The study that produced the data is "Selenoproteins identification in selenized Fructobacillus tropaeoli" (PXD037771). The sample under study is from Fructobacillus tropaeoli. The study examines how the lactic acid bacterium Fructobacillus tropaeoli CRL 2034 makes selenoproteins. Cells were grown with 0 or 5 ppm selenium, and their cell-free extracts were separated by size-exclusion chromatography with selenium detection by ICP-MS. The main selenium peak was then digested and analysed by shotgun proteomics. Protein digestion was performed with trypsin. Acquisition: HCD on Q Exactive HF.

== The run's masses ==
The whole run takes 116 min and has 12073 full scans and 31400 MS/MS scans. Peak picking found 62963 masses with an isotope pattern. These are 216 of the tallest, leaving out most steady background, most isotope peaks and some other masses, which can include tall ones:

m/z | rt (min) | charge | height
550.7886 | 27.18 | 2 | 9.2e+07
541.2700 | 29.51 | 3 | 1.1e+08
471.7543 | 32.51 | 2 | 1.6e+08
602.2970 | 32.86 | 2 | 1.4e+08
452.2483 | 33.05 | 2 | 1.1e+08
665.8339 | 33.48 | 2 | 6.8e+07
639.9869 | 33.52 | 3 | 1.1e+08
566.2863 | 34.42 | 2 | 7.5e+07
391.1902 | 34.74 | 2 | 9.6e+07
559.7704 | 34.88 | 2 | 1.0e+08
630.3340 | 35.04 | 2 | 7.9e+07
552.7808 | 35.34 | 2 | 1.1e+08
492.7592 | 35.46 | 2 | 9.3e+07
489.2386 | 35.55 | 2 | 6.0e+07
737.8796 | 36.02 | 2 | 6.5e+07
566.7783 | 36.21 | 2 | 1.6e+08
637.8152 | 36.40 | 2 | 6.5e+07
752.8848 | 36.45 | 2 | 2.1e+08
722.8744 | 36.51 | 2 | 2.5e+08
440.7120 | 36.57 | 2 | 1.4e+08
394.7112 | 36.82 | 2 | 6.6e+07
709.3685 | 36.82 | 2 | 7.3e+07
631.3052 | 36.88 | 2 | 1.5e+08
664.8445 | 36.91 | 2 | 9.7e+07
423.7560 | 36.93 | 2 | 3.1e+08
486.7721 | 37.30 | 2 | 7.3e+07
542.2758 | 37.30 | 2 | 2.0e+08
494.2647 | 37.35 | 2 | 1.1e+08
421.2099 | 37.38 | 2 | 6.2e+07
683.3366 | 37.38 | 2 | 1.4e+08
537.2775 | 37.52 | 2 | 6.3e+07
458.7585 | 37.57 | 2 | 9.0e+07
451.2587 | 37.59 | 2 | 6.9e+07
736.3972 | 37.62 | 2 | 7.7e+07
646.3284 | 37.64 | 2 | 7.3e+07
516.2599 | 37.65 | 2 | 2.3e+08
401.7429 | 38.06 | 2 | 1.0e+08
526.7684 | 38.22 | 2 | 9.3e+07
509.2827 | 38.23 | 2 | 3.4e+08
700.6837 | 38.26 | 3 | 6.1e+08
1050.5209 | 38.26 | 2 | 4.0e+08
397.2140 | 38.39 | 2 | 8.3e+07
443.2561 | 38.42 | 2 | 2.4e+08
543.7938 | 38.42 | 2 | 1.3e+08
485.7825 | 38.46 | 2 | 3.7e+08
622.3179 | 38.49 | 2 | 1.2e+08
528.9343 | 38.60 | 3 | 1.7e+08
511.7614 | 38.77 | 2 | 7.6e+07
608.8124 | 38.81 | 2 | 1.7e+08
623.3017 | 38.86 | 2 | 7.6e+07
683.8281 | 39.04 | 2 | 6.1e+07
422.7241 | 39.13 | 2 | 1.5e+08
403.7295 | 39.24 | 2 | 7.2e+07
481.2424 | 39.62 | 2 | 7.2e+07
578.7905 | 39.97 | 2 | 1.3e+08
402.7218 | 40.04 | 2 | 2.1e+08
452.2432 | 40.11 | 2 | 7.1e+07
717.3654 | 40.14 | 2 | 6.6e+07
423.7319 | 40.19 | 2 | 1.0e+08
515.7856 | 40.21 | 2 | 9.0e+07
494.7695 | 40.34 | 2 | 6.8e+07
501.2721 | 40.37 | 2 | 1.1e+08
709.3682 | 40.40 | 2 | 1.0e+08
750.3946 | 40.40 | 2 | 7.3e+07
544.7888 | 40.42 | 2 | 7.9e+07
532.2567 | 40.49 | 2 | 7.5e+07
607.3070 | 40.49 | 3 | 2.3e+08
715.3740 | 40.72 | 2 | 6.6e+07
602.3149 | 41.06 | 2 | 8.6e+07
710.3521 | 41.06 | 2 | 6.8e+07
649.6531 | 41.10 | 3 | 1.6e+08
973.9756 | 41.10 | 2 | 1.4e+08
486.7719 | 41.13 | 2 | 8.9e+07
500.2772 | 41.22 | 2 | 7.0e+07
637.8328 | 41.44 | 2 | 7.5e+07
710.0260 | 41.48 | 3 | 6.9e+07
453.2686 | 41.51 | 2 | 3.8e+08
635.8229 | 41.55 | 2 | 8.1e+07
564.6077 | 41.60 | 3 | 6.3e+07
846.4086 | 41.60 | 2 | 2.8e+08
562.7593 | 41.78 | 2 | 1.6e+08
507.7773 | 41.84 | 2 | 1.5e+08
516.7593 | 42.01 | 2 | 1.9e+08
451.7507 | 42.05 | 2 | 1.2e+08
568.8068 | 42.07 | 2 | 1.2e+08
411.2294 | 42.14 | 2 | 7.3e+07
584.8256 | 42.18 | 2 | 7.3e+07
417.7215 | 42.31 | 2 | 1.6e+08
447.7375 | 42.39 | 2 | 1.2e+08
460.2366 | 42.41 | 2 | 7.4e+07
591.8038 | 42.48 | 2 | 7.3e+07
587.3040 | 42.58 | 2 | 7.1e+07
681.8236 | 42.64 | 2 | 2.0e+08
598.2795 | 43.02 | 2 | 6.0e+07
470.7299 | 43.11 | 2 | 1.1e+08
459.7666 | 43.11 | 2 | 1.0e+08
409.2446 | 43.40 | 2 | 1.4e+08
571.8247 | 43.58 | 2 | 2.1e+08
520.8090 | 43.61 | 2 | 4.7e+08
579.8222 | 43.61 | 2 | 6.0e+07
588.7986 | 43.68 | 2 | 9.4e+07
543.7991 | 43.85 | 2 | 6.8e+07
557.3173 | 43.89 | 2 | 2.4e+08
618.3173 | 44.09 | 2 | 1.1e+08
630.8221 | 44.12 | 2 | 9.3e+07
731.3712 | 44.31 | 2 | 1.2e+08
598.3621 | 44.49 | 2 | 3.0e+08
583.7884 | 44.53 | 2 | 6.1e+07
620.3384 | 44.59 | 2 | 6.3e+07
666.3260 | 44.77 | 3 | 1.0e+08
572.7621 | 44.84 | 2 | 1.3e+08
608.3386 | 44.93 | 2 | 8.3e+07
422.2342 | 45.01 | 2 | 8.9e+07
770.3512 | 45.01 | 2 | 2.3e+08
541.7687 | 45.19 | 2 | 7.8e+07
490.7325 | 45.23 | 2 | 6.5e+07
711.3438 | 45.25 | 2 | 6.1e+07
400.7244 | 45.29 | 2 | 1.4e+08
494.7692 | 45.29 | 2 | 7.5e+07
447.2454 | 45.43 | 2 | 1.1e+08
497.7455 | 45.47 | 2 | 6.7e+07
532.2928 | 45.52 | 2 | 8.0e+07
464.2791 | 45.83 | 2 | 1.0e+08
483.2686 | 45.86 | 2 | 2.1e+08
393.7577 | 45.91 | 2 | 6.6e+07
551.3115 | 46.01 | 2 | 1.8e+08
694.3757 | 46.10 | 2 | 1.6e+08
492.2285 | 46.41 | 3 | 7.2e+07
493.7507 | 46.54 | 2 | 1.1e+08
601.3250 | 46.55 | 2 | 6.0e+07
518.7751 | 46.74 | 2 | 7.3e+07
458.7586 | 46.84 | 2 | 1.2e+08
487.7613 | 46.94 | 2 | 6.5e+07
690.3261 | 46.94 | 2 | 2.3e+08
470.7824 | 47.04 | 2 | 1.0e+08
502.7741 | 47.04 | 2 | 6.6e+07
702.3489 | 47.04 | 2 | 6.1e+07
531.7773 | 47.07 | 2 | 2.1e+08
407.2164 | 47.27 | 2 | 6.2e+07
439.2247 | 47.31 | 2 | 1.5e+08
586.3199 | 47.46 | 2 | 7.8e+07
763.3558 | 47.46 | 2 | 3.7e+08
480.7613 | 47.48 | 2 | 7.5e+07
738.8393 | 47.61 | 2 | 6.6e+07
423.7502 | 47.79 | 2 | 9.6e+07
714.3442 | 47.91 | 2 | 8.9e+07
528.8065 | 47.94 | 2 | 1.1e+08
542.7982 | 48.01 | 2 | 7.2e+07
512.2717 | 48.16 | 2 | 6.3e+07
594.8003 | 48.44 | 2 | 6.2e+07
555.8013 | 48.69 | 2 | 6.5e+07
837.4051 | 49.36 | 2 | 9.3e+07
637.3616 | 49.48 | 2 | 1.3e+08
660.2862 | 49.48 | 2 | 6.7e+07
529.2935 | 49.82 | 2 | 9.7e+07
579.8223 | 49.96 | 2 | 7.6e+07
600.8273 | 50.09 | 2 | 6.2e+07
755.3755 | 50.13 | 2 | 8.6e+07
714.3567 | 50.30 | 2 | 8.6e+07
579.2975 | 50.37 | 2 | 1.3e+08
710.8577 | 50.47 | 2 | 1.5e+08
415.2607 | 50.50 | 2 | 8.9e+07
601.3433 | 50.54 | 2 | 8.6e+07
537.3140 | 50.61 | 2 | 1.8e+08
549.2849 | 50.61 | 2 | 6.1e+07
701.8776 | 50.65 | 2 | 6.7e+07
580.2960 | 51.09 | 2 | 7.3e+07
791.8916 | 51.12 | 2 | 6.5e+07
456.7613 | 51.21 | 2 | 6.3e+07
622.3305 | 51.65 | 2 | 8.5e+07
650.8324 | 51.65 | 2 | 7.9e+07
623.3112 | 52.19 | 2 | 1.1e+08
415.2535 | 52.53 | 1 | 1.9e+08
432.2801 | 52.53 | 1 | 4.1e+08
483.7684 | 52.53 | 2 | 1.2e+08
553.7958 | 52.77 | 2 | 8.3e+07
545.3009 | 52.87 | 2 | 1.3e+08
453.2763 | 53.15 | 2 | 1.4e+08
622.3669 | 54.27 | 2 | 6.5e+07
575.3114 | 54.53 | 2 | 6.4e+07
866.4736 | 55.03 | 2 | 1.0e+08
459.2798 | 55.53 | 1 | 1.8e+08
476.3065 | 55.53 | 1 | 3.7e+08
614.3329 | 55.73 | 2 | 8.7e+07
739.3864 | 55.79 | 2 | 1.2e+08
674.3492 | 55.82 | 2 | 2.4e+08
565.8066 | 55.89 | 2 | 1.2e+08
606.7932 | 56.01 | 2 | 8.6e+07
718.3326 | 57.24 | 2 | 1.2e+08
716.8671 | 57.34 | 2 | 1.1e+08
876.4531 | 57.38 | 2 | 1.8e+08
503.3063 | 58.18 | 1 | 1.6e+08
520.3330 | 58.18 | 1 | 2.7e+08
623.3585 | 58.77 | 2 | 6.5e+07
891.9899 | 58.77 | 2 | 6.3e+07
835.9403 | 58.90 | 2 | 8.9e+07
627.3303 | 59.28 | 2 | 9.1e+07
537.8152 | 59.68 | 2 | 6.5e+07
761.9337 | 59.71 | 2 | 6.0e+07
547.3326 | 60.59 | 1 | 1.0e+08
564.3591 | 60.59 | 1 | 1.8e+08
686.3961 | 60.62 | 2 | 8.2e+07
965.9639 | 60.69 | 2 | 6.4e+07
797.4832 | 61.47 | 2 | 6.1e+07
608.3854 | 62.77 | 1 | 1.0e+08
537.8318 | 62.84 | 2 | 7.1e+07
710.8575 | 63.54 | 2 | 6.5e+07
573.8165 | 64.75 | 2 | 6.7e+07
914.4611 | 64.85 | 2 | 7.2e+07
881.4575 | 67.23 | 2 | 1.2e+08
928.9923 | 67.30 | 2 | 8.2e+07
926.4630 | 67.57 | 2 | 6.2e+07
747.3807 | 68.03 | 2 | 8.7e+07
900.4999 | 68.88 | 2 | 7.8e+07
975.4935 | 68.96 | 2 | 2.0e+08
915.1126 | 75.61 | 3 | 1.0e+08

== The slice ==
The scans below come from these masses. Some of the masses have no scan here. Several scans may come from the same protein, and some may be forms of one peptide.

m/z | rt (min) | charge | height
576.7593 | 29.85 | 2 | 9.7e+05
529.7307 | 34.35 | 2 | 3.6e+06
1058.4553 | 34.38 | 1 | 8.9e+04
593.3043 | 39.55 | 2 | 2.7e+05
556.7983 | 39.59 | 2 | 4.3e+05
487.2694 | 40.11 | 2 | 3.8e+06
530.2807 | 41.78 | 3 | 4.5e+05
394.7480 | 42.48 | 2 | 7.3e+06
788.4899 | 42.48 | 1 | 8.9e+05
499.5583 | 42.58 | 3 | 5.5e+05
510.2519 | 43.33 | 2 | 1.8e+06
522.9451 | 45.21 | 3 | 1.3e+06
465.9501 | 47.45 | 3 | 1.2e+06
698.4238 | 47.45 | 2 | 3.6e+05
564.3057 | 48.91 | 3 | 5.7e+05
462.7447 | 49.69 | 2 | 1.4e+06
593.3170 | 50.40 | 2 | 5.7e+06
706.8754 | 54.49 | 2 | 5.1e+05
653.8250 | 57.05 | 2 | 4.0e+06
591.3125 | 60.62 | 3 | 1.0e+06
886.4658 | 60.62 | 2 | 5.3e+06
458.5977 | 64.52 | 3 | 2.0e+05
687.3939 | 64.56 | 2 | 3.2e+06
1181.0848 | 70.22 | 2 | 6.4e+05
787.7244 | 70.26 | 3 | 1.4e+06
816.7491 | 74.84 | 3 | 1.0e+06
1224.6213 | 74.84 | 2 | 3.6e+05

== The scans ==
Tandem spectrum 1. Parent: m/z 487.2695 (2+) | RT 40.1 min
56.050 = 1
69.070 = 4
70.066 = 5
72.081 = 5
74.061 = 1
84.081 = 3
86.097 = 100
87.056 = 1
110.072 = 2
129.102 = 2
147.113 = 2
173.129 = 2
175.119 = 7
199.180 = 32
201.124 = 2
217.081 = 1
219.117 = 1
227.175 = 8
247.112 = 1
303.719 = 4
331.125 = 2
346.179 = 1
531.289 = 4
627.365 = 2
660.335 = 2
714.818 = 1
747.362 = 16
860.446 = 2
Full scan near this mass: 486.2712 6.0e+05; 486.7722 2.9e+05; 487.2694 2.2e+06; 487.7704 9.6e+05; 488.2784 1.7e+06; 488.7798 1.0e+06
Assignment: ILSENIER
Estimated confidence: 99%
Source protein: NOL1/NOP2/FMU family (Ncl1) (FTRO_0012180, A0A3F3HCZ1)
Assignments:
- y(1), 175.119
- y(4), 531.289
- y(5), 660.335
- y(6), 747.362
- y(7), 860.446
- b(2), 227.175
- a(2), 199.180
- internal LS-CO, 173.129
- internal LS, 201.124
- internal SE, 217.081
- internal SEN, 331.125
- imm(L/I), 86.097
- imm(N), 87.056

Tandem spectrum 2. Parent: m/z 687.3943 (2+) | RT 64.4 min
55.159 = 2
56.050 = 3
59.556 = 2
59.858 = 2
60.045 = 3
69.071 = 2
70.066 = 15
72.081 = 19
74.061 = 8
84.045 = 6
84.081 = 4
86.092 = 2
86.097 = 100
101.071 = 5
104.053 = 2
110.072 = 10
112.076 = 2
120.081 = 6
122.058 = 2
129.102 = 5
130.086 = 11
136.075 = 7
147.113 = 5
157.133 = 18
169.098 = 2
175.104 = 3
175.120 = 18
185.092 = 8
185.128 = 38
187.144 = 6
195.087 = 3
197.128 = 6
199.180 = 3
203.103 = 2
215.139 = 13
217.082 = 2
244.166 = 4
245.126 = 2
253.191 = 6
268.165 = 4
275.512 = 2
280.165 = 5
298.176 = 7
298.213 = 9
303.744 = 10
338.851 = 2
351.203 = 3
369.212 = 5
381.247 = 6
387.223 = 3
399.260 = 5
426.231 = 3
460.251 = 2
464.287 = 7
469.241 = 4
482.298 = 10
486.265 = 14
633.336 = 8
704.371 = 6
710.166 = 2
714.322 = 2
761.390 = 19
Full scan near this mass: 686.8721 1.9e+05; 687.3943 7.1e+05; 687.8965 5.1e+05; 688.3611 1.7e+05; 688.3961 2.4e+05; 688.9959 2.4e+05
Assignment: ALITTLGAFPVDR
Estimated confidence: 99%
Source protein: 1-acyl-sn-glycerol-3-phosphate acyltransferase (PlsC) (R53137_KAKDMLNK_00616, A0ABN9YSE4)
Assignments:
- y(1), 175.120
- y(4), 486.265
- y(5), 633.336
- y(6), 704.371
- y(7), 761.390
- b(2), 185.128
- b(3), 298.213
- b(4), 399.260
- y(4)-NH3, 469.241
- b(4)-H2O, 381.247
- b(5)-H2O, 482.298
- a(2), 157.133
- internal TT-H2O, 185.092
- internal IT-CO, 187.144
- internal PV, 197.128
- internal TT, 203.103
- internal IT, 215.139
- internal FP, 245.126
- imm(P), 70.066
- imm(V), 72.081
- imm(T), 74.061
- imm(L/I), 86.097
- imm(F), 120.081

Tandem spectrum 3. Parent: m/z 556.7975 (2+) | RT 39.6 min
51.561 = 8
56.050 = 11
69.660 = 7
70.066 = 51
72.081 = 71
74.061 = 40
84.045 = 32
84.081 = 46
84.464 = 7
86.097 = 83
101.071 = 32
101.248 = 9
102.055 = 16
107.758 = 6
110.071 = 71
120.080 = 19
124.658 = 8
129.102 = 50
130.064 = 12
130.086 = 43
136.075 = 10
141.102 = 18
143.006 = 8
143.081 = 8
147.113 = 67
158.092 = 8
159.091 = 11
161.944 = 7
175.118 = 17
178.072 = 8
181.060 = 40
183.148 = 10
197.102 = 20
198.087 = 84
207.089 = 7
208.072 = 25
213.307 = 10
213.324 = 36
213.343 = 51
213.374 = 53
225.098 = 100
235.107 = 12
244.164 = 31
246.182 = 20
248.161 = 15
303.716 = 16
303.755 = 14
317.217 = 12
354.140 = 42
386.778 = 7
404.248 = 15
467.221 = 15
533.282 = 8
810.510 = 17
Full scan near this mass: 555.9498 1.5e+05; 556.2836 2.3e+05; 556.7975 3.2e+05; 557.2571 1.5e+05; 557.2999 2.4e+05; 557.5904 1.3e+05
Assignment: SHEILESAVK
Estimated confidence: 90%
Source protein: NOL1/NOP2/FMU family (Ncl1) (FTRO_0012180, A0A3F3HCZ1)
Assignments:
- y(1), 147.113
- y(2), 246.182
- y(3), 317.217
- y(4), 404.248
- b(2), 225.098
- b(3), 354.140
- b(4), 467.221
- y(1)-H2O, 129.102
- y(1)-NH3, 130.086
- b(2)-H2O, 207.089
- a(2), 197.102
- imm(V), 72.081
- imm(E-H2O), 84.045
- imm(K-NH3), 84.081
- imm(L/I), 86.097
- imm(E), 102.055
- imm(H), 110.071

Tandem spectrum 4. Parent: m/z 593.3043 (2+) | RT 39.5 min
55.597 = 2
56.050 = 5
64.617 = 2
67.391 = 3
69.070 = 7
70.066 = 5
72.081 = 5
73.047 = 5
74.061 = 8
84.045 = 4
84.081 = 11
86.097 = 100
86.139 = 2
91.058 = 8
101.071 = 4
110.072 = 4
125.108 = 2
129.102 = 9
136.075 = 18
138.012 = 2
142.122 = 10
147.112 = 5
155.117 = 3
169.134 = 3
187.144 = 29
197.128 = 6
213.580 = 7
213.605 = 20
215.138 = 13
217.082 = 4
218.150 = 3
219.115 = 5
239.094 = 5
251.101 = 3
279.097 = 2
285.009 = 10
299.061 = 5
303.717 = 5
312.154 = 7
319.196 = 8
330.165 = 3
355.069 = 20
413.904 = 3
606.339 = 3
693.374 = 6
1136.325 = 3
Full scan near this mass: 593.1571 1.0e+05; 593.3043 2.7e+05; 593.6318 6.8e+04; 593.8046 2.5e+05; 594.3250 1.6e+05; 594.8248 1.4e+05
Assignment: ITDYSSSITAK
Estimated confidence: 99%
Source protein: DNA polymerase III PolC-type (polC, A0A3F3GZY8)
Assignments:
- y(1), 147.112
- y(2), 218.150
- y(3), 319.196
- y(6), 606.339
- y(7), 693.374
- b(2), 215.138
- b(3), 330.165
- y(1)-H2O, 129.102
- b(2)-H2O, 197.128
- b(3)-H2O, 312.154
- a(2), 187.144
- internal TD, 217.082
- internal YS, 251.101
- internal DY, 279.097
- imm(T), 74.061
- imm(K-NH3), 84.081
- imm(L/I), 86.097
- imm(Y), 136.075

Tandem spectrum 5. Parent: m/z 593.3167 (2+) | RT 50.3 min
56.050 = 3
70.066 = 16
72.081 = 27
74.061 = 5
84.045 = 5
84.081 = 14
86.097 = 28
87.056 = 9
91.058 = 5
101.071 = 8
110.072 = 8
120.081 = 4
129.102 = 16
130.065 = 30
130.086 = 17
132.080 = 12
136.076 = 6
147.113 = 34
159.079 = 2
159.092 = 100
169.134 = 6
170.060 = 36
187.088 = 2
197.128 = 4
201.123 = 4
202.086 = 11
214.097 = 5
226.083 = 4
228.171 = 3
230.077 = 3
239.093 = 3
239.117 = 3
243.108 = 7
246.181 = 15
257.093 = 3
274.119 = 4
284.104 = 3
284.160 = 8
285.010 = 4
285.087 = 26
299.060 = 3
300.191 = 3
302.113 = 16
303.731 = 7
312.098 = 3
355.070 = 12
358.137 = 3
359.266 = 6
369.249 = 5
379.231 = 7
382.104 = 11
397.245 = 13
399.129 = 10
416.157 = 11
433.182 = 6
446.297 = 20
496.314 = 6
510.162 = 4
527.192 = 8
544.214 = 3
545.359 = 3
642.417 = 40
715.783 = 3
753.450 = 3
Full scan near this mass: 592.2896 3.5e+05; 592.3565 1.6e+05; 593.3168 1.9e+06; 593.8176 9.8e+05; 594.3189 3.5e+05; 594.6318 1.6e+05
Assignment: WDNQPVSLVK
Estimated confidence: 99%
Source protein: Glycosidase/amylase (Phosphorylase) (AmyA) (R53137_KAKDMLNK_00062, A0ABM9MM77)
Assignments:
- y(1), 147.113
- y(2), 246.181
- y(3), 359.266
- y(4), 446.297
- y(6), 642.417
- b(2), 302.113
- b(3), 416.157
- b(4), 544.214
- y(1)-H2O, 129.102
- y(1)-NH3, 130.086
- y(2)-H2O, 228.171
- y(7)-NH3, 753.450
- b(2)-H2O, 284.104
- b(3)-NH3, 399.129
- b(4)-NH3, 527.192
- a(2), 274.119
- internal PV-CO, 169.134
- internal PV, 197.128
- internal SL, 201.123
- internal DN, 230.077
- internal NQ, 243.108
- internal PVS, 284.160
- internal VSL, 300.191
- internal DNQ, 358.137
- internal PVSL, 397.245
- internal PVSLV, 496.314
- imm(P), 70.066
- imm(V), 72.081
- imm(Q-NH3), 84.045
- imm(K-NH3), 84.081
- imm(L/I), 86.097
- imm(N), 87.056
- imm(Q), 101.071
- imm(W), 159.092

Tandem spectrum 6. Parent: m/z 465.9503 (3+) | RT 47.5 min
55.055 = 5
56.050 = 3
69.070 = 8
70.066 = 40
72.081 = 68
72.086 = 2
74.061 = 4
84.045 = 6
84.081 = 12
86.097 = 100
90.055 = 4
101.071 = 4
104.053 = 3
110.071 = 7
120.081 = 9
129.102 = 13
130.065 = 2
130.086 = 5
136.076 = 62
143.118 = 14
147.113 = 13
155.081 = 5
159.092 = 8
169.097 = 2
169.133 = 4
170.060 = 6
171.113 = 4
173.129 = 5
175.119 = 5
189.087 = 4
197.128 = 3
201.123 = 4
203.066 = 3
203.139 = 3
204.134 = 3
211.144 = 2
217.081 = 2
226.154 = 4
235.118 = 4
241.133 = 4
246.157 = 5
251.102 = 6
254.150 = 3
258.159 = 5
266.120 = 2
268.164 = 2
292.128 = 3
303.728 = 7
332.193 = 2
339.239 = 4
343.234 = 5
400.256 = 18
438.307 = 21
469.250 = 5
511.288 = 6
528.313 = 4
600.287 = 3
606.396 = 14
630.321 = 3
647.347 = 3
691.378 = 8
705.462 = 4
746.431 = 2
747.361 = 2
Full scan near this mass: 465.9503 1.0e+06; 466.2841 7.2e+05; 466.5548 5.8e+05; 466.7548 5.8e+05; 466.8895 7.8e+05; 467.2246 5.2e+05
Assignment: KPIVPAVYQGPVK
Estimated confidence: 99%
Source protein: 1-acyl-sn-glycerol-3-phosphate acyltransferase (PlsC) (R53137_KAKDMLNK_00616, A0ABN9YSE4)
Assignments:
- y(1), 147.113
- y(1)²⁺, 74.061
- y(3), 343.234
- y(4), 400.256
- y(5), 528.313
- y(6), 691.378
- b(2), 226.154
- b(3), 339.239
- b(4), 438.307
- b(6), 606.396
- b(7), 705.462
- y(1)-H2O, 129.102
- y(1)-NH3, 130.086
- y(5)-NH3, 511.288
- b(4)-NH3²⁺, 211.144
- internal AV-CO, 143.118
- internal GP, 155.081
- internal PA, 169.097
- internal VP-CO, 169.133
- internal AV, 171.113
- internal VP, 197.128
- internal GPV, 254.150
- internal VPA, 268.164
- internal YQ, 292.128
- imm(P), 70.066
- imm(V), 72.081
- imm(Q-NH3), 84.045
- imm(K-NH3), 84.081
- imm(L/I), 86.097
- imm(Q), 101.071
- imm(Y), 136.076
Probably co-isolated: ISDYTAFMHQGK, 3+, precursor 466.56. Ions: b(2) 201.123, y(2) 204.134, y(3) 332.193, y(4) 469.250, y(5) 600.287, y(6) 747.361

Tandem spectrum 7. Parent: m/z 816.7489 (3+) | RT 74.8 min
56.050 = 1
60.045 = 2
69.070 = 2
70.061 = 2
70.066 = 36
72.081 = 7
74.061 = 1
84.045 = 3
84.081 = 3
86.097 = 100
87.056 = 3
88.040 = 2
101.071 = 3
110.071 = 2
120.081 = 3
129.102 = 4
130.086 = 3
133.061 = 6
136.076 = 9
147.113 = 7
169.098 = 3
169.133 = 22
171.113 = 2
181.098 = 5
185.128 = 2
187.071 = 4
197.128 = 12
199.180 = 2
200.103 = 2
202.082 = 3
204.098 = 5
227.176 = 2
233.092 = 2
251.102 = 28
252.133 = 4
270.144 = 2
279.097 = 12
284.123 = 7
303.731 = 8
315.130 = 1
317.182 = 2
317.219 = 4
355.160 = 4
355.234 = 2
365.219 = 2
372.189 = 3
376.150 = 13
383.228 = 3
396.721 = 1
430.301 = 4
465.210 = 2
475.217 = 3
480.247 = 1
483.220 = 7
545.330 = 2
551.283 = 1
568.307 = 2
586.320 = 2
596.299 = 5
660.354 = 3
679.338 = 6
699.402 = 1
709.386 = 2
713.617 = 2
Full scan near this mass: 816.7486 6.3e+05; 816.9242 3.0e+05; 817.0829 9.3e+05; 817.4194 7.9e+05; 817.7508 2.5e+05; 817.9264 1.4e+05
Assignment: DYPVPADAQLLISNYQDDLGLK
Estimated confidence: 90%
Source protein: Glycosidase/amylase (Phosphorylase) (AmyA) (R53137_KAKDMLNK_00062, A0ABM9MM77)
Assignments:
- y(1), 147.113
- y(1)²⁺, 74.061
- y(3), 317.219
- y(4), 430.301
- y(5), 545.330
- y(6), 660.354
- b(2), 279.097
- b(3), 376.150
- b(4), 475.217
- y(1)-H2O, 129.102
- y(1)-NH3, 130.086
- a(1), 88.040
- a(2), 251.102
- internal PA, 169.098
- internal PV-CO, 169.133
- internal LG, 171.113
- internal AD, 187.071
- internal PV, 197.128
- internal LL-CO, 199.180
- internal AQ, 200.103
- internal SN, 202.082
- internal LL, 227.176
- internal PAD, 284.123
- internal DAQ, 315.130
- internal PADA, 355.160
- internal QLL, 355.234
- internal PVPA, 365.219
- internal PVPAD, 480.247
- internal PADAQ, 483.220
- internal PVPADA, 551.283
- internal PADAQL, 596.299
- imm(S), 60.045
- imm(P), 70.066
- imm(V), 72.081
- imm(Q-NH3), 84.045
- imm(K-NH3), 84.081
- imm(L/I), 86.097
- imm(N), 87.056
- imm(Q), 101.071
- imm(Y), 136.076

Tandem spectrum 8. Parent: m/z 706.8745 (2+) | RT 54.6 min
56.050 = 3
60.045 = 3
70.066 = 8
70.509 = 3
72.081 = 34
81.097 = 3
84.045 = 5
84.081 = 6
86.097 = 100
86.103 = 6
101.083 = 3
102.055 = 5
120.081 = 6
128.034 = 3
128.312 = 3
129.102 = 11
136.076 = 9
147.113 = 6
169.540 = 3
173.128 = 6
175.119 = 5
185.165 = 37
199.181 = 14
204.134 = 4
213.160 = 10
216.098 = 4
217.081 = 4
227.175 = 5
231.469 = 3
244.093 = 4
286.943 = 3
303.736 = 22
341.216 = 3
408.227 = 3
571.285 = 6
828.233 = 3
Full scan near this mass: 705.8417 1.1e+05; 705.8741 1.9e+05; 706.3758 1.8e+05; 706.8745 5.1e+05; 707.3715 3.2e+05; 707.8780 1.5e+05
Assignment: LVSESNVLYFNK
Estimated confidence: 25%
Other candidates: none of these [75%]
Source protein: DNA polymerase III PolC-type (polC, A0A3F3GZY8), if the peptide is right
Assignments:
- y(1), 147.113
- y(3), 408.227
- y(4), 571.285
- b(2), 213.160
- y(1)-H2O, 129.102
- a(2), 185.165
- internal SE, 217.081
- imm(S), 60.045
- imm(V), 72.081
- imm(E-H2O), 84.045
- imm(K-NH3), 84.081
- imm(L/I), 86.097
- imm(E), 102.055
- imm(F), 120.081
- imm(Y), 136.076

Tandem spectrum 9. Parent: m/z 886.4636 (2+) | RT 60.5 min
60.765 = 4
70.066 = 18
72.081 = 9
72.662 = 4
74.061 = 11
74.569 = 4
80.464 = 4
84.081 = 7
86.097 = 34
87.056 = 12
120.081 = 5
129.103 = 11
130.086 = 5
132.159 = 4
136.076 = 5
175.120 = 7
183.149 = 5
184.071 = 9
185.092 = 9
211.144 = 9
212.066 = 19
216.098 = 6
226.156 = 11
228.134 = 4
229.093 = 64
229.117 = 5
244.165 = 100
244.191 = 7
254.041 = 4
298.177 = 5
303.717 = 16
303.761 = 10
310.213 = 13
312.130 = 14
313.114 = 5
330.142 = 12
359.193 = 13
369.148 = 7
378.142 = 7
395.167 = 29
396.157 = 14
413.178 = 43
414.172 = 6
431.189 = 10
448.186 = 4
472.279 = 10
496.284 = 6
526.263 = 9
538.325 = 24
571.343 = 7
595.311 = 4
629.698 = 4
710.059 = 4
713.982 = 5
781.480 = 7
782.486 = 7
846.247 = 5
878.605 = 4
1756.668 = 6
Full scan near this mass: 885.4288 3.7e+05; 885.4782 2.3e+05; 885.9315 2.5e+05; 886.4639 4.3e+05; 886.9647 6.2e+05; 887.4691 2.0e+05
Assignment: NNTTINFGEPIVIDPK
Estimated confidence: 99%
Source protein: 1-acyl-sn-glycerol-3-phosphate acyltransferase (PlsC) (R53137_KAKDMLNK_00616, A0ABN9YSE4)
Assignments:
- y(2), 244.165
- y(3), 359.193
- y(4), 472.279
- y(5), 571.343
- y(7), 781.480
- b(2), 229.093
- b(3), 330.142
- b(4), 431.189
- y(1)-H2O, 129.103
- y(1)-NH3, 130.086
- y(2)-H2O, 226.156
- b(2)-NH3, 212.066
- b(3)-H2O, 312.130
- b(3)-NH3, 313.114
- b(4)-H2O, 413.178
- b(5)-H2O, 526.263
- a(1), 87.056
- internal PI-CO, 183.149
- internal PI, 211.144
- internal NT, 216.098
- internal IN, 228.134
- internal ID, 229.117
- internal PIV, 310.213
- internal NFGE, 448.186
- internal PIVID, 538.325
- imm(P), 70.066
- imm(V), 72.081
- imm(T), 74.061
- imm(K-NH3), 84.081
- imm(L/I), 86.097
- imm(F), 120.081
- y(7) 13C, 782.486

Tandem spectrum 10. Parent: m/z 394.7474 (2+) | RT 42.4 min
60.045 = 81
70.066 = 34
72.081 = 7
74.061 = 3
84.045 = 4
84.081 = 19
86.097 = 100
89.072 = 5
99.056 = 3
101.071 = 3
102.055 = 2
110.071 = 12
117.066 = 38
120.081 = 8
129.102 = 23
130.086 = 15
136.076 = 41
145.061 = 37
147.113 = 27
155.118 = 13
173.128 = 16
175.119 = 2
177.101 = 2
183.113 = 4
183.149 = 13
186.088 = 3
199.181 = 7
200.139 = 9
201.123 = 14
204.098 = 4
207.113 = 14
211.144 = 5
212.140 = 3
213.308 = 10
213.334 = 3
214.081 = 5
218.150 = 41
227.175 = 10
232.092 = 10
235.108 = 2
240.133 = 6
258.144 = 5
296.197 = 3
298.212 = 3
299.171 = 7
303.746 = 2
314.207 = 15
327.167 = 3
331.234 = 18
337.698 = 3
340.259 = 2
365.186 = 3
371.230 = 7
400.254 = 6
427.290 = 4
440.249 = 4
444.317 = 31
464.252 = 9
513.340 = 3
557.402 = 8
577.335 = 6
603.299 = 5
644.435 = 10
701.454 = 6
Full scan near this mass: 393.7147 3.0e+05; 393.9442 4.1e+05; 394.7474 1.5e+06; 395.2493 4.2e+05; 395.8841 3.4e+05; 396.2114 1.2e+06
Assignment: SGSILIAK
Estimated confidence: 99%
Source protein: 1-acyl-sn-glycerol-3-phosphate acyltransferase (PlsC) (R53137_KAKDMLNK_00616, A0ABN9YSE4)
Assignments:
- y(1), 147.113
- y(2), 218.150
- y(3), 331.234
- y(4), 444.317
- y(5), 557.402
- y(6), 644.435
- y(7), 701.454
- b(2), 145.061
- b(3), 232.092
- y(1)-H2O, 129.102
- y(1)-NH3, 130.086
- y(2)-H2O, 200.139
- y(2)-NH3, 201.123
- y(3)-NH3, 314.207
- y(4)-NH3, 427.290
- b(3)-H2O, 214.081
- b(4)-H2O, 327.167
- b(5)-H2O, 440.249
- a(1), 60.045
- a(2), 117.066
- a(3), 204.098
- internal IL-CO, 199.181
- internal IL, 227.175
- internal GSI-H2O, 240.133
- internal GSI, 258.144
- internal LIA, 298.212
- internal ILI, 340.259
- internal GSIL, 371.230
- imm(K-NH3), 84.081
- imm(L/I), 86.097

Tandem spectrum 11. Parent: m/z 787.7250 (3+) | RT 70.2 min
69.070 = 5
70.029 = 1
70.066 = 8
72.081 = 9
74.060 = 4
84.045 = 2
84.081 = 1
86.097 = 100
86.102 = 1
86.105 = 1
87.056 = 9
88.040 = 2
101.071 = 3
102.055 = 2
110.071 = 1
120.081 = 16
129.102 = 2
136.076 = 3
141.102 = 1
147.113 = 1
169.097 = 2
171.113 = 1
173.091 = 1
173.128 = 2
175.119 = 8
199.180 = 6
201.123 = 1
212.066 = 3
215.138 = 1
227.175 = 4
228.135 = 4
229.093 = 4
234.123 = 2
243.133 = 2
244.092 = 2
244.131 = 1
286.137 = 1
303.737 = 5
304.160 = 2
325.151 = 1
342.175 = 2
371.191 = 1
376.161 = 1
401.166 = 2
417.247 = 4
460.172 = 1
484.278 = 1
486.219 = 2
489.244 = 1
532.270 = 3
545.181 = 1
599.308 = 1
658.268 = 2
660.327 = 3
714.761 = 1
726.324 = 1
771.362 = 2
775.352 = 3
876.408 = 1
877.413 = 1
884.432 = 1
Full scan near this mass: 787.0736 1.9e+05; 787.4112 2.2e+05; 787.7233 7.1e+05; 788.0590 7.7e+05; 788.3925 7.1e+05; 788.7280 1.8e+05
Assignment: IGDDQELLIINNFTDQDLER
Estimated confidence: 99%
Source protein: Glycosidase/amylase (Phosphorylase) (AmyA) (R53137_KAKDMLNK_00062, A0ABM9MM77)
Assignments:
- y(1), 175.119
- y(2), 304.160
- y(3), 417.247
- y(4), 532.270
- y(5), 660.327
- y(6), 775.352
- y(7), 876.408
- b(2), 171.113
- b(3), 286.137
- b(4), 401.166
- b(6), 658.268
- b(7), 771.362
- b(8), 884.432
- internal LL-CO, 199.180
- internal EL-CO, 215.138
- internal LL, 227.175
- internal IN, 228.135
- internal NN, 229.093
- internal EL, 243.133
- internal DQ, 244.092
- internal INN, 342.175
- internal QEL, 371.191
- internal NNF, 376.161
- internal QELL, 484.278
- internal DQEL, 486.219
- internal INNF, 489.244
- imm(T), 74.060
- imm(E-H2O), 84.045
- imm(L/I), 86.097
- imm(N), 87.056
- imm(D), 88.040
- imm(Q), 101.071
- imm(E), 102.055
- imm(F), 120.081

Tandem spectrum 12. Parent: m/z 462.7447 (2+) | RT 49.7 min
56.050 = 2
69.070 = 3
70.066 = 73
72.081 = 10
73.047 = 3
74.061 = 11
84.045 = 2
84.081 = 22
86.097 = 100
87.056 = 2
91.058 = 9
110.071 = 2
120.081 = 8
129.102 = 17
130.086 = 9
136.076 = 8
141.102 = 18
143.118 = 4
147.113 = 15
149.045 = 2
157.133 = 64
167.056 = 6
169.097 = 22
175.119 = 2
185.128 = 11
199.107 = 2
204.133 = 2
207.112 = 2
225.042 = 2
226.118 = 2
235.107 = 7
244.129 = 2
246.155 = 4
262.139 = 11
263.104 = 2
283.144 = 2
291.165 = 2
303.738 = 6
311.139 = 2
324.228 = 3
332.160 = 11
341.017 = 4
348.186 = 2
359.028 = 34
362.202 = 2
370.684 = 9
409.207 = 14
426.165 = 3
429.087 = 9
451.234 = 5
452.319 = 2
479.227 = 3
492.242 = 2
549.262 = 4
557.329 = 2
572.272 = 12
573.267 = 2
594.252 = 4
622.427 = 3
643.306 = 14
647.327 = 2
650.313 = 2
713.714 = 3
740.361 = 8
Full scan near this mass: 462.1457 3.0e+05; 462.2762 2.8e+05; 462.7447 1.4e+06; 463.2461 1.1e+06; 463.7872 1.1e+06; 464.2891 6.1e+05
Assignment: ALPAYFDK
Estimated confidence: 99%
Source protein: NOL1/NOP2/FMU family (Ncl1) (FTRO_0012180, A0A3F3HCZ1)
Assignments:
- y(1), 147.113
- y(2), 262.139
- y(3), 409.207
- y(4), 572.272
- y(5), 643.306
- y(6), 740.361
- y(6)²⁺, 370.684
- b(2), 185.128
- y(1)-H2O, 129.102
- y(1)-NH3, 130.086
- y(2)-H2O, 244.129
- a(2), 157.133
- internal PA-CO, 141.102
- internal PA, 169.097
- internal AY-CO, 207.112
- internal AY, 235.107
- internal FD, 263.104
- internal YF-CO, 283.144
- internal YF, 311.139
- internal PAY, 332.160
- internal YFD, 426.165
- internal PAYF, 479.227
- internal PAYFD, 594.252
- imm(P), 70.066
- imm(K-NH3), 84.081
- imm(L/I), 86.097
- imm(F), 120.081
- imm(Y), 136.076
Probably co-isolated: KPLLIGITGGSGSGK, 3+, precursor 462.28. Ions: y(2) 204.133, y(3) 291.165, y(4) 348.186, b(4) 452.319, y(6) 492.242, y(7) 549.262, b(6) 622.427, y(8) 650.313

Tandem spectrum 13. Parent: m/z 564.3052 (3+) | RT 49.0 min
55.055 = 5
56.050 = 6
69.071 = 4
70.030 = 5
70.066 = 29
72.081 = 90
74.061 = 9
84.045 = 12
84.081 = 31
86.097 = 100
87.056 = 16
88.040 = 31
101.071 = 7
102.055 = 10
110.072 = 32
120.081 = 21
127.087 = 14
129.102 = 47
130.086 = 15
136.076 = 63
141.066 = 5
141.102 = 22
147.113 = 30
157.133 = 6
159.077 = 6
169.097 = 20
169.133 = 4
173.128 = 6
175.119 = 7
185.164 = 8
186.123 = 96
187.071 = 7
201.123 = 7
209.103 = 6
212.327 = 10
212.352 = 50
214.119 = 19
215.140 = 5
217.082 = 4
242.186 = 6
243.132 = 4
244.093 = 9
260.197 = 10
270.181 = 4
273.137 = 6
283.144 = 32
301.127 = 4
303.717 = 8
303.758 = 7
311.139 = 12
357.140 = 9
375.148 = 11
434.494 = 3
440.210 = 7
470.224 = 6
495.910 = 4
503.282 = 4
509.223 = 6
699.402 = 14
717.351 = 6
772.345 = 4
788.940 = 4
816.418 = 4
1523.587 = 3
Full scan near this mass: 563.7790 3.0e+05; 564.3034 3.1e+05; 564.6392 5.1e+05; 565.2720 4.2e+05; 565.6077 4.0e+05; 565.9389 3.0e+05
Assignment: NVGTDTIKYPVNELK
Estimated confidence: 90%
Source protein: 1-acyl-sn-glycerol-3-phosphate acyltransferase (PlsC) (R53137_KAKDMLNK_00616, A0ABN9YSE4)
Assignments:
- y(1), 147.113
- y(1)²⁺, 74.061
- y(2), 260.197
- y(4), 503.282
- y(6), 699.402
- y(14)²⁺, 788.940
- b(2), 214.119
- y(1)-H2O, 129.102
- y(1)-NH3, 130.086
- y(2)-H2O, 242.186
- a(1), 87.056
- a(2), 186.123
- internal GT-H2O, 141.066
- internal GT, 159.077
- internal TI, 215.140
- internal TD, 217.082
- internal EL, 243.132
- internal NE, 244.093
- imm(P), 70.066
- imm(V), 72.081
- imm(E-H2O), 84.045
- imm(K-NH3), 84.081
- imm(L/I), 86.097
- imm(D), 88.040
- imm(E), 102.055
- imm(Y), 136.076

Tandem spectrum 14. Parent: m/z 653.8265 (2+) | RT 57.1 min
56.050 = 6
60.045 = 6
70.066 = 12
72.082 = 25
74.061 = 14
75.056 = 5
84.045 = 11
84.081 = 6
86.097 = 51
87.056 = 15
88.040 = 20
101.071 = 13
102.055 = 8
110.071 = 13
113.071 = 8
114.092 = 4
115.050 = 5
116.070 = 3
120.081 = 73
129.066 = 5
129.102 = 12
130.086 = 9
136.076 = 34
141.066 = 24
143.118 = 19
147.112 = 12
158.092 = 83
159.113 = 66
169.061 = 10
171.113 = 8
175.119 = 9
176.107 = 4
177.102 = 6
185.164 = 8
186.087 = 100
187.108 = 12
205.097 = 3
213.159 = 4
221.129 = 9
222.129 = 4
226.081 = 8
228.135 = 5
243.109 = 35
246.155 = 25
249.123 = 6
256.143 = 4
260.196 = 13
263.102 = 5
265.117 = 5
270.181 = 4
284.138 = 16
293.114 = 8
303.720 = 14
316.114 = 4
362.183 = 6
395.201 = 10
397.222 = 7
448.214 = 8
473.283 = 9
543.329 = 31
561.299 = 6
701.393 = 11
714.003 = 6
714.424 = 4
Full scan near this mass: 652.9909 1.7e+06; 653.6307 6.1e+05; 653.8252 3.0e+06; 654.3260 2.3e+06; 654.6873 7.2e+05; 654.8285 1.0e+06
Assignment: NAGFTDGTPWLK
Estimated confidence: 99%
Source protein: Glycosidase/amylase (Phosphorylase) (AmyA) (R53137_KAKDMLNK_00062, A0ABM9MM77)
Assignments:
- y(1), 147.112
- y(2), 260.196
- y(4), 543.329
- y(6), 701.393
- b(2), 186.087
- b(3), 243.109
- y(1)-H2O, 129.102
- y(1)-NH3, 130.086
- b(2)-NH3, 169.061
- b(3)-NH3, 226.081
- a(1), 87.056
- a(2), 158.092
- internal AG-CO, 101.071
- internal AG, 129.066
- internal GF-CO, 177.102
- internal GF, 205.097
- internal FT-CO, 221.129
- internal FT, 249.123
- internal PW-CO, 256.143
- internal PW, 284.138
- internal PWL, 397.222
- imm(P), 70.066
- imm(T), 74.061
- imm(K-NH3), 84.081
- imm(L/I), 86.097
- imm(D), 88.040
- imm(F), 120.081

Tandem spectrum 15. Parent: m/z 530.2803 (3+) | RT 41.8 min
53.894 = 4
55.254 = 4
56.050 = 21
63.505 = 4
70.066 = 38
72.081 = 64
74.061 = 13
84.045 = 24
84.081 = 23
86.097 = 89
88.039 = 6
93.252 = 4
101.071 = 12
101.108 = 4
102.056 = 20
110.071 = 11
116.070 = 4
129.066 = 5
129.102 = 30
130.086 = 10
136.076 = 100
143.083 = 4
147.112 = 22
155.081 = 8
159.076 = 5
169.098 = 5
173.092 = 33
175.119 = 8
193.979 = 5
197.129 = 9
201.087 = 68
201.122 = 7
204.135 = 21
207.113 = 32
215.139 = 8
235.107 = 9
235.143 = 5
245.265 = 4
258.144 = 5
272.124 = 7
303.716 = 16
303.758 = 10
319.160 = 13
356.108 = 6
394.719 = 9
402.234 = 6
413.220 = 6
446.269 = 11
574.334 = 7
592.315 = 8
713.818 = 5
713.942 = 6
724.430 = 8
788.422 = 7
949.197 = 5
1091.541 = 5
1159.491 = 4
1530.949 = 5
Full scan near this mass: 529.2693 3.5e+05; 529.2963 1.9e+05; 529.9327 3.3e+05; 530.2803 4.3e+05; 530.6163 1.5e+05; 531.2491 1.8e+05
Assignment: none found

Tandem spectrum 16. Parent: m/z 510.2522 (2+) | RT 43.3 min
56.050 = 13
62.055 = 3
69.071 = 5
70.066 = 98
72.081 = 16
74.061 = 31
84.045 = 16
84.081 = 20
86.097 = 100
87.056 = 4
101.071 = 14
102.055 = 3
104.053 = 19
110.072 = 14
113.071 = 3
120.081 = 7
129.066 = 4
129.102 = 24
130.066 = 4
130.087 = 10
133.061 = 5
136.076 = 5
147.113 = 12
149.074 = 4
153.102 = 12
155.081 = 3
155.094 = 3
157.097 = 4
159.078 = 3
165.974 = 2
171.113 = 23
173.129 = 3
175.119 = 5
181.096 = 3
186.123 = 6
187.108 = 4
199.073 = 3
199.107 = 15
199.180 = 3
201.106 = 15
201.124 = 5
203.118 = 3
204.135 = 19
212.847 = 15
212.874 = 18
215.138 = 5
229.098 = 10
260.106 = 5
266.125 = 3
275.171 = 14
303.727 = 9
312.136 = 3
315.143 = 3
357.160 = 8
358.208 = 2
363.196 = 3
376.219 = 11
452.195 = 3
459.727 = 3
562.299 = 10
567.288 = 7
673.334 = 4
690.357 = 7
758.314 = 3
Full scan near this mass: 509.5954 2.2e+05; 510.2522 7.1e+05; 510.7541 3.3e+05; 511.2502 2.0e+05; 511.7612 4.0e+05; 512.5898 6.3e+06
Assignment: TPMQWTAGK
Estimated confidence: 99%
Source protein: Glycosidase/amylase (Phosphorylase) (AmyA) (R53137_KAKDMLNK_00062, A0ABM9MM77)
Assignments:
- y(1), 147.113
- y(2), 204.135
- y(3), 275.171
- y(4), 376.219
- y(5), 562.299
- y(6), 690.357
- y(8)²⁺, 459.727
- b(2), 199.107
- y(1)-H2O, 129.102
- y(1)-NH3, 130.087
- y(2)-H2O, 186.123
- y(2)-NH3, 187.108
- y(4)-H2O, 358.208
- y(6)-NH3, 673.334
- b(2)-H2O, 181.096
- b(3)-H2O, 312.136
- a(1), 74.061
- a(2), 171.113
- internal AG, 129.066
- internal MQ, 260.106
- internal QW, 315.143
- internal PMQ, 357.160
- imm(P), 70.066
- imm(Q-NH3), 84.045
- imm(K-NH3), 84.081
- imm(Q), 101.071
- imm(M), 104.053

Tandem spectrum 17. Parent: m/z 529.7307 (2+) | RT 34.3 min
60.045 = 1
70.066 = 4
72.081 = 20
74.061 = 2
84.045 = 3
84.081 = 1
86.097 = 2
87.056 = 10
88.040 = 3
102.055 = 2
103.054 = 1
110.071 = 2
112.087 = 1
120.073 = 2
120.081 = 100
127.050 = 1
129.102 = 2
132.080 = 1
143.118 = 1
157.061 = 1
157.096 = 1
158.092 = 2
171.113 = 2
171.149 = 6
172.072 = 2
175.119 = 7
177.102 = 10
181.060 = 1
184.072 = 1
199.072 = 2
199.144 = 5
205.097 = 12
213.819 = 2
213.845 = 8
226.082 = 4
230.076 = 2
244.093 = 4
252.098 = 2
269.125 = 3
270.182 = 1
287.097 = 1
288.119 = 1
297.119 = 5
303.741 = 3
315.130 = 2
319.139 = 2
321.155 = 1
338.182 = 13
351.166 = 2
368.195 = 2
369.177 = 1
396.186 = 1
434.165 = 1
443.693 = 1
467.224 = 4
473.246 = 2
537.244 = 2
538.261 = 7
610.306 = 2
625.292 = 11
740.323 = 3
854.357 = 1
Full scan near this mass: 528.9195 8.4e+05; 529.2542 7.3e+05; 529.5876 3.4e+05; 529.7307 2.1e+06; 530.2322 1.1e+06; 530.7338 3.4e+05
Assignment: FGNDSAEYR
Estimated confidence: 99%
Source protein: Glycosidase/amylase (Phosphorylase) (AmyA) (R53137_KAKDMLNK_00062, A0ABM9MM77)
Assignments:
- y(1), 175.119
- y(2), 338.182
- y(3), 467.224
- y(4), 538.261
- y(5), 625.292
- y(6), 740.323
- y(7), 854.357
- b(2), 205.097
- b(3), 319.139
- b(4), 434.165
- y(1)-NH3, 158.092
- y(2)-NH3, 321.155
- a(2), 177.102
- internal GN, 172.072
- internal ND, 230.076
- internal GND, 287.097
- internal SAE, 288.119
- imm(S), 60.045
- imm(E-H2O), 84.045
- imm(N), 87.056
- imm(D), 88.040
- imm(E), 102.055
- imm(R-NH3), 112.087
- imm(F), 120.081

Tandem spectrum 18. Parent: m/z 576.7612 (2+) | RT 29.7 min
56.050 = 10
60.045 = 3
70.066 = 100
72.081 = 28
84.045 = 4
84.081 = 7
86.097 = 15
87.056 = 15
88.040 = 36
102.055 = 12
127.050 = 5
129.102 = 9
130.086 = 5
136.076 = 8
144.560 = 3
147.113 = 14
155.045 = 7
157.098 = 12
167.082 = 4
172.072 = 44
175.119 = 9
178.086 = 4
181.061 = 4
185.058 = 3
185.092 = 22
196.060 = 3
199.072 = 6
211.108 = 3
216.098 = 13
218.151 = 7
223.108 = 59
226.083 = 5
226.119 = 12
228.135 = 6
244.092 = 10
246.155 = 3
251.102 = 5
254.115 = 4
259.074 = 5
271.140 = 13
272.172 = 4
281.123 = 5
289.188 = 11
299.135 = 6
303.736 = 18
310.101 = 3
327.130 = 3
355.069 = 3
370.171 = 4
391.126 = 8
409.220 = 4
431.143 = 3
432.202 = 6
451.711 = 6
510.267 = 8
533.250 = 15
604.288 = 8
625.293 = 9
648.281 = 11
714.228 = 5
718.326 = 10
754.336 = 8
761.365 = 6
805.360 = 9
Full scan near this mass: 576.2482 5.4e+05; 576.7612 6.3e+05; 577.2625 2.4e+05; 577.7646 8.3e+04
Assignment: GNVQEDTYAR
Estimated confidence: 90%
Source protein: DNA polymerase III PolC-type (polC, A0A3F3GZY8)
Assignments:
- y(1), 175.119
- y(2), 246.155
- y(3), 409.220
- y(4), 510.267
- y(5), 625.293
- y(6), 754.336
- b(2), 172.072
- b(3), 271.140
- b(2)-NH3, 155.045
- b(3)-NH3, 254.115
- imm(V), 72.081
- imm(E-H2O), 84.045
- imm(N), 87.056
- imm(D), 88.040
- imm(E), 102.055
- imm(Y), 136.076

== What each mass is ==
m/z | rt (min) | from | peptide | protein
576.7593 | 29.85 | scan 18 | GNVQEDTYAR | polC
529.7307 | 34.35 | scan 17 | FGNDSAEYR | Glycosidase/amylase (Phosphorylase) (AmyA) (A0ABM9MM77)
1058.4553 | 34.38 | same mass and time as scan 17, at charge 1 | FGNDSAEYR | Glycosidase/amylase (Phosphorylase) (AmyA) (A0ABM9MM77)
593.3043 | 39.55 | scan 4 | ITDYSSSITAK | polC
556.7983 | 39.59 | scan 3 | SHEILESAVK | NOL1/NOP2/FMU family (Ncl1) (A0A3F3HCZ1)
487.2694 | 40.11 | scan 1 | ILSENIER | NOL1/NOP2/FMU family (Ncl1) (A0A3F3HCZ1)
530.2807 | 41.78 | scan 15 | unlabelled | -
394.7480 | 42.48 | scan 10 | SGSILIAK | 1-acyl-sn-glycerol-3-phosphate acyltransferase (PlsC) (A0ABN9YSE4)
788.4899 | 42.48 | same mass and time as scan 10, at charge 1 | SGSILIAK | 1-acyl-sn-glycerol-3-phosphate acyltransferase (PlsC) (A0ABN9YSE4)
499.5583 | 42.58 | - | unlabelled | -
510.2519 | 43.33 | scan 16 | TPMQWTAGK | Glycosidase/amylase (Phosphorylase) (AmyA) (A0ABM9MM77)
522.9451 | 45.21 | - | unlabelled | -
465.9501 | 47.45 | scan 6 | KPIVPAVYQGPVK | 1-acyl-sn-glycerol-3-phosphate acyltransferase (PlsC) (A0ABN9YSE4)
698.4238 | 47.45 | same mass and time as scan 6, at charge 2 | KPIVPAVYQGPVK | 1-acyl-sn-glycerol-3-phosphate acyltransferase (PlsC) (A0ABN9YSE4)
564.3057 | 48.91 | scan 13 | NVGTDTIKYPVNELK | 1-acyl-sn-glycerol-3-phosphate acyltransferase (PlsC) (A0ABN9YSE4)
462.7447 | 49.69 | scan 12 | ALPAYFDK | NOL1/NOP2/FMU family (Ncl1) (A0A3F3HCZ1)
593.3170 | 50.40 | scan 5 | WDNQPVSLVK | Glycosidase/amylase (Phosphorylase) (AmyA) (A0ABM9MM77)
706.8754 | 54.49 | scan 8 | LVSESNVLYFNK (only a guess) | polC, if the peptide is right
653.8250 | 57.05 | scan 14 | NAGFTDGTPWLK | Glycosidase/amylase (Phosphorylase) (AmyA) (A0ABM9MM77)
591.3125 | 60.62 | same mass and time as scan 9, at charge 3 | NNTTINFGEPIVIDPK | 1-acyl-sn-glycerol-3-phosphate acyltransferase (PlsC) (A0ABN9YSE4)
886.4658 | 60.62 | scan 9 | NNTTINFGEPIVIDPK | 1-acyl-sn-glycerol-3-phosphate acyltransferase (PlsC) (A0ABN9YSE4)
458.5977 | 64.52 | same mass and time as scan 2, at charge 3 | ALITTLGAFPVDR | 1-acyl-sn-glycerol-3-phosphate acyltransferase (PlsC) (A0ABN9YSE4)
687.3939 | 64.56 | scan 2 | ALITTLGAFPVDR | 1-acyl-sn-glycerol-3-phosphate acyltransferase (PlsC) (A0ABN9YSE4)
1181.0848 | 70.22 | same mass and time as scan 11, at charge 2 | IGDDQELLIINNFTDQDLER | Glycosidase/amylase (Phosphorylase) (AmyA) (A0ABM9MM77)
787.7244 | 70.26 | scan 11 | IGDDQELLIINNFTDQDLER | Glycosidase/amylase (Phosphorylase) (AmyA) (A0ABM9MM77)
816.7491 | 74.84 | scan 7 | DYPVPADAQLLISNYQDDLGLK | Glycosidase/amylase (Phosphorylase) (AmyA) (A0ABM9MM77)
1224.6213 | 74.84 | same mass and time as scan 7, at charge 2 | DYPVPADAQLLISNYQDDLGLK | Glycosidase/amylase (Phosphorylase) (AmyA) (A0ABM9MM77)

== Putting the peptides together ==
- Scans 1, 3 and 12: 3 peptides of NOL1/NOP2/FMU family (Ncl1) (FTRO_0012180, A0A3F3HCZ1). These scans cover residues 135-142, 161-168 and 203-212 of its 457 residues.
- Scans 2, 6, 9, 10 and 13: 5 peptides of 1-acyl-sn-glycerol-3-phosphate acyltransferase (PlsC) (R53137_KAKDMLNK_00616, A0ABN9YSE4). These scans cover residues 76-88, 90-104, 125-132, 136-148 and 156-171 of its 211 residues.
- Scans 4 and 18: 2 peptides of DNA polymerase III PolC-type (polC, A0A3F3GZY8). These scans cover residues 259-269 and 294-303 of its 1437 residues. Scan 8 may belong here too.
- Scans 5, 7, 11, 14, 16 and 17: 6 peptides of Glycosidase/amylase (Phosphorylase) (AmyA) (R53137_KAKDMLNK_00062, A0ABM9MM77). These scans cover residues 301-310, 344-352, 429-449 and 507-548 of its 561 residues.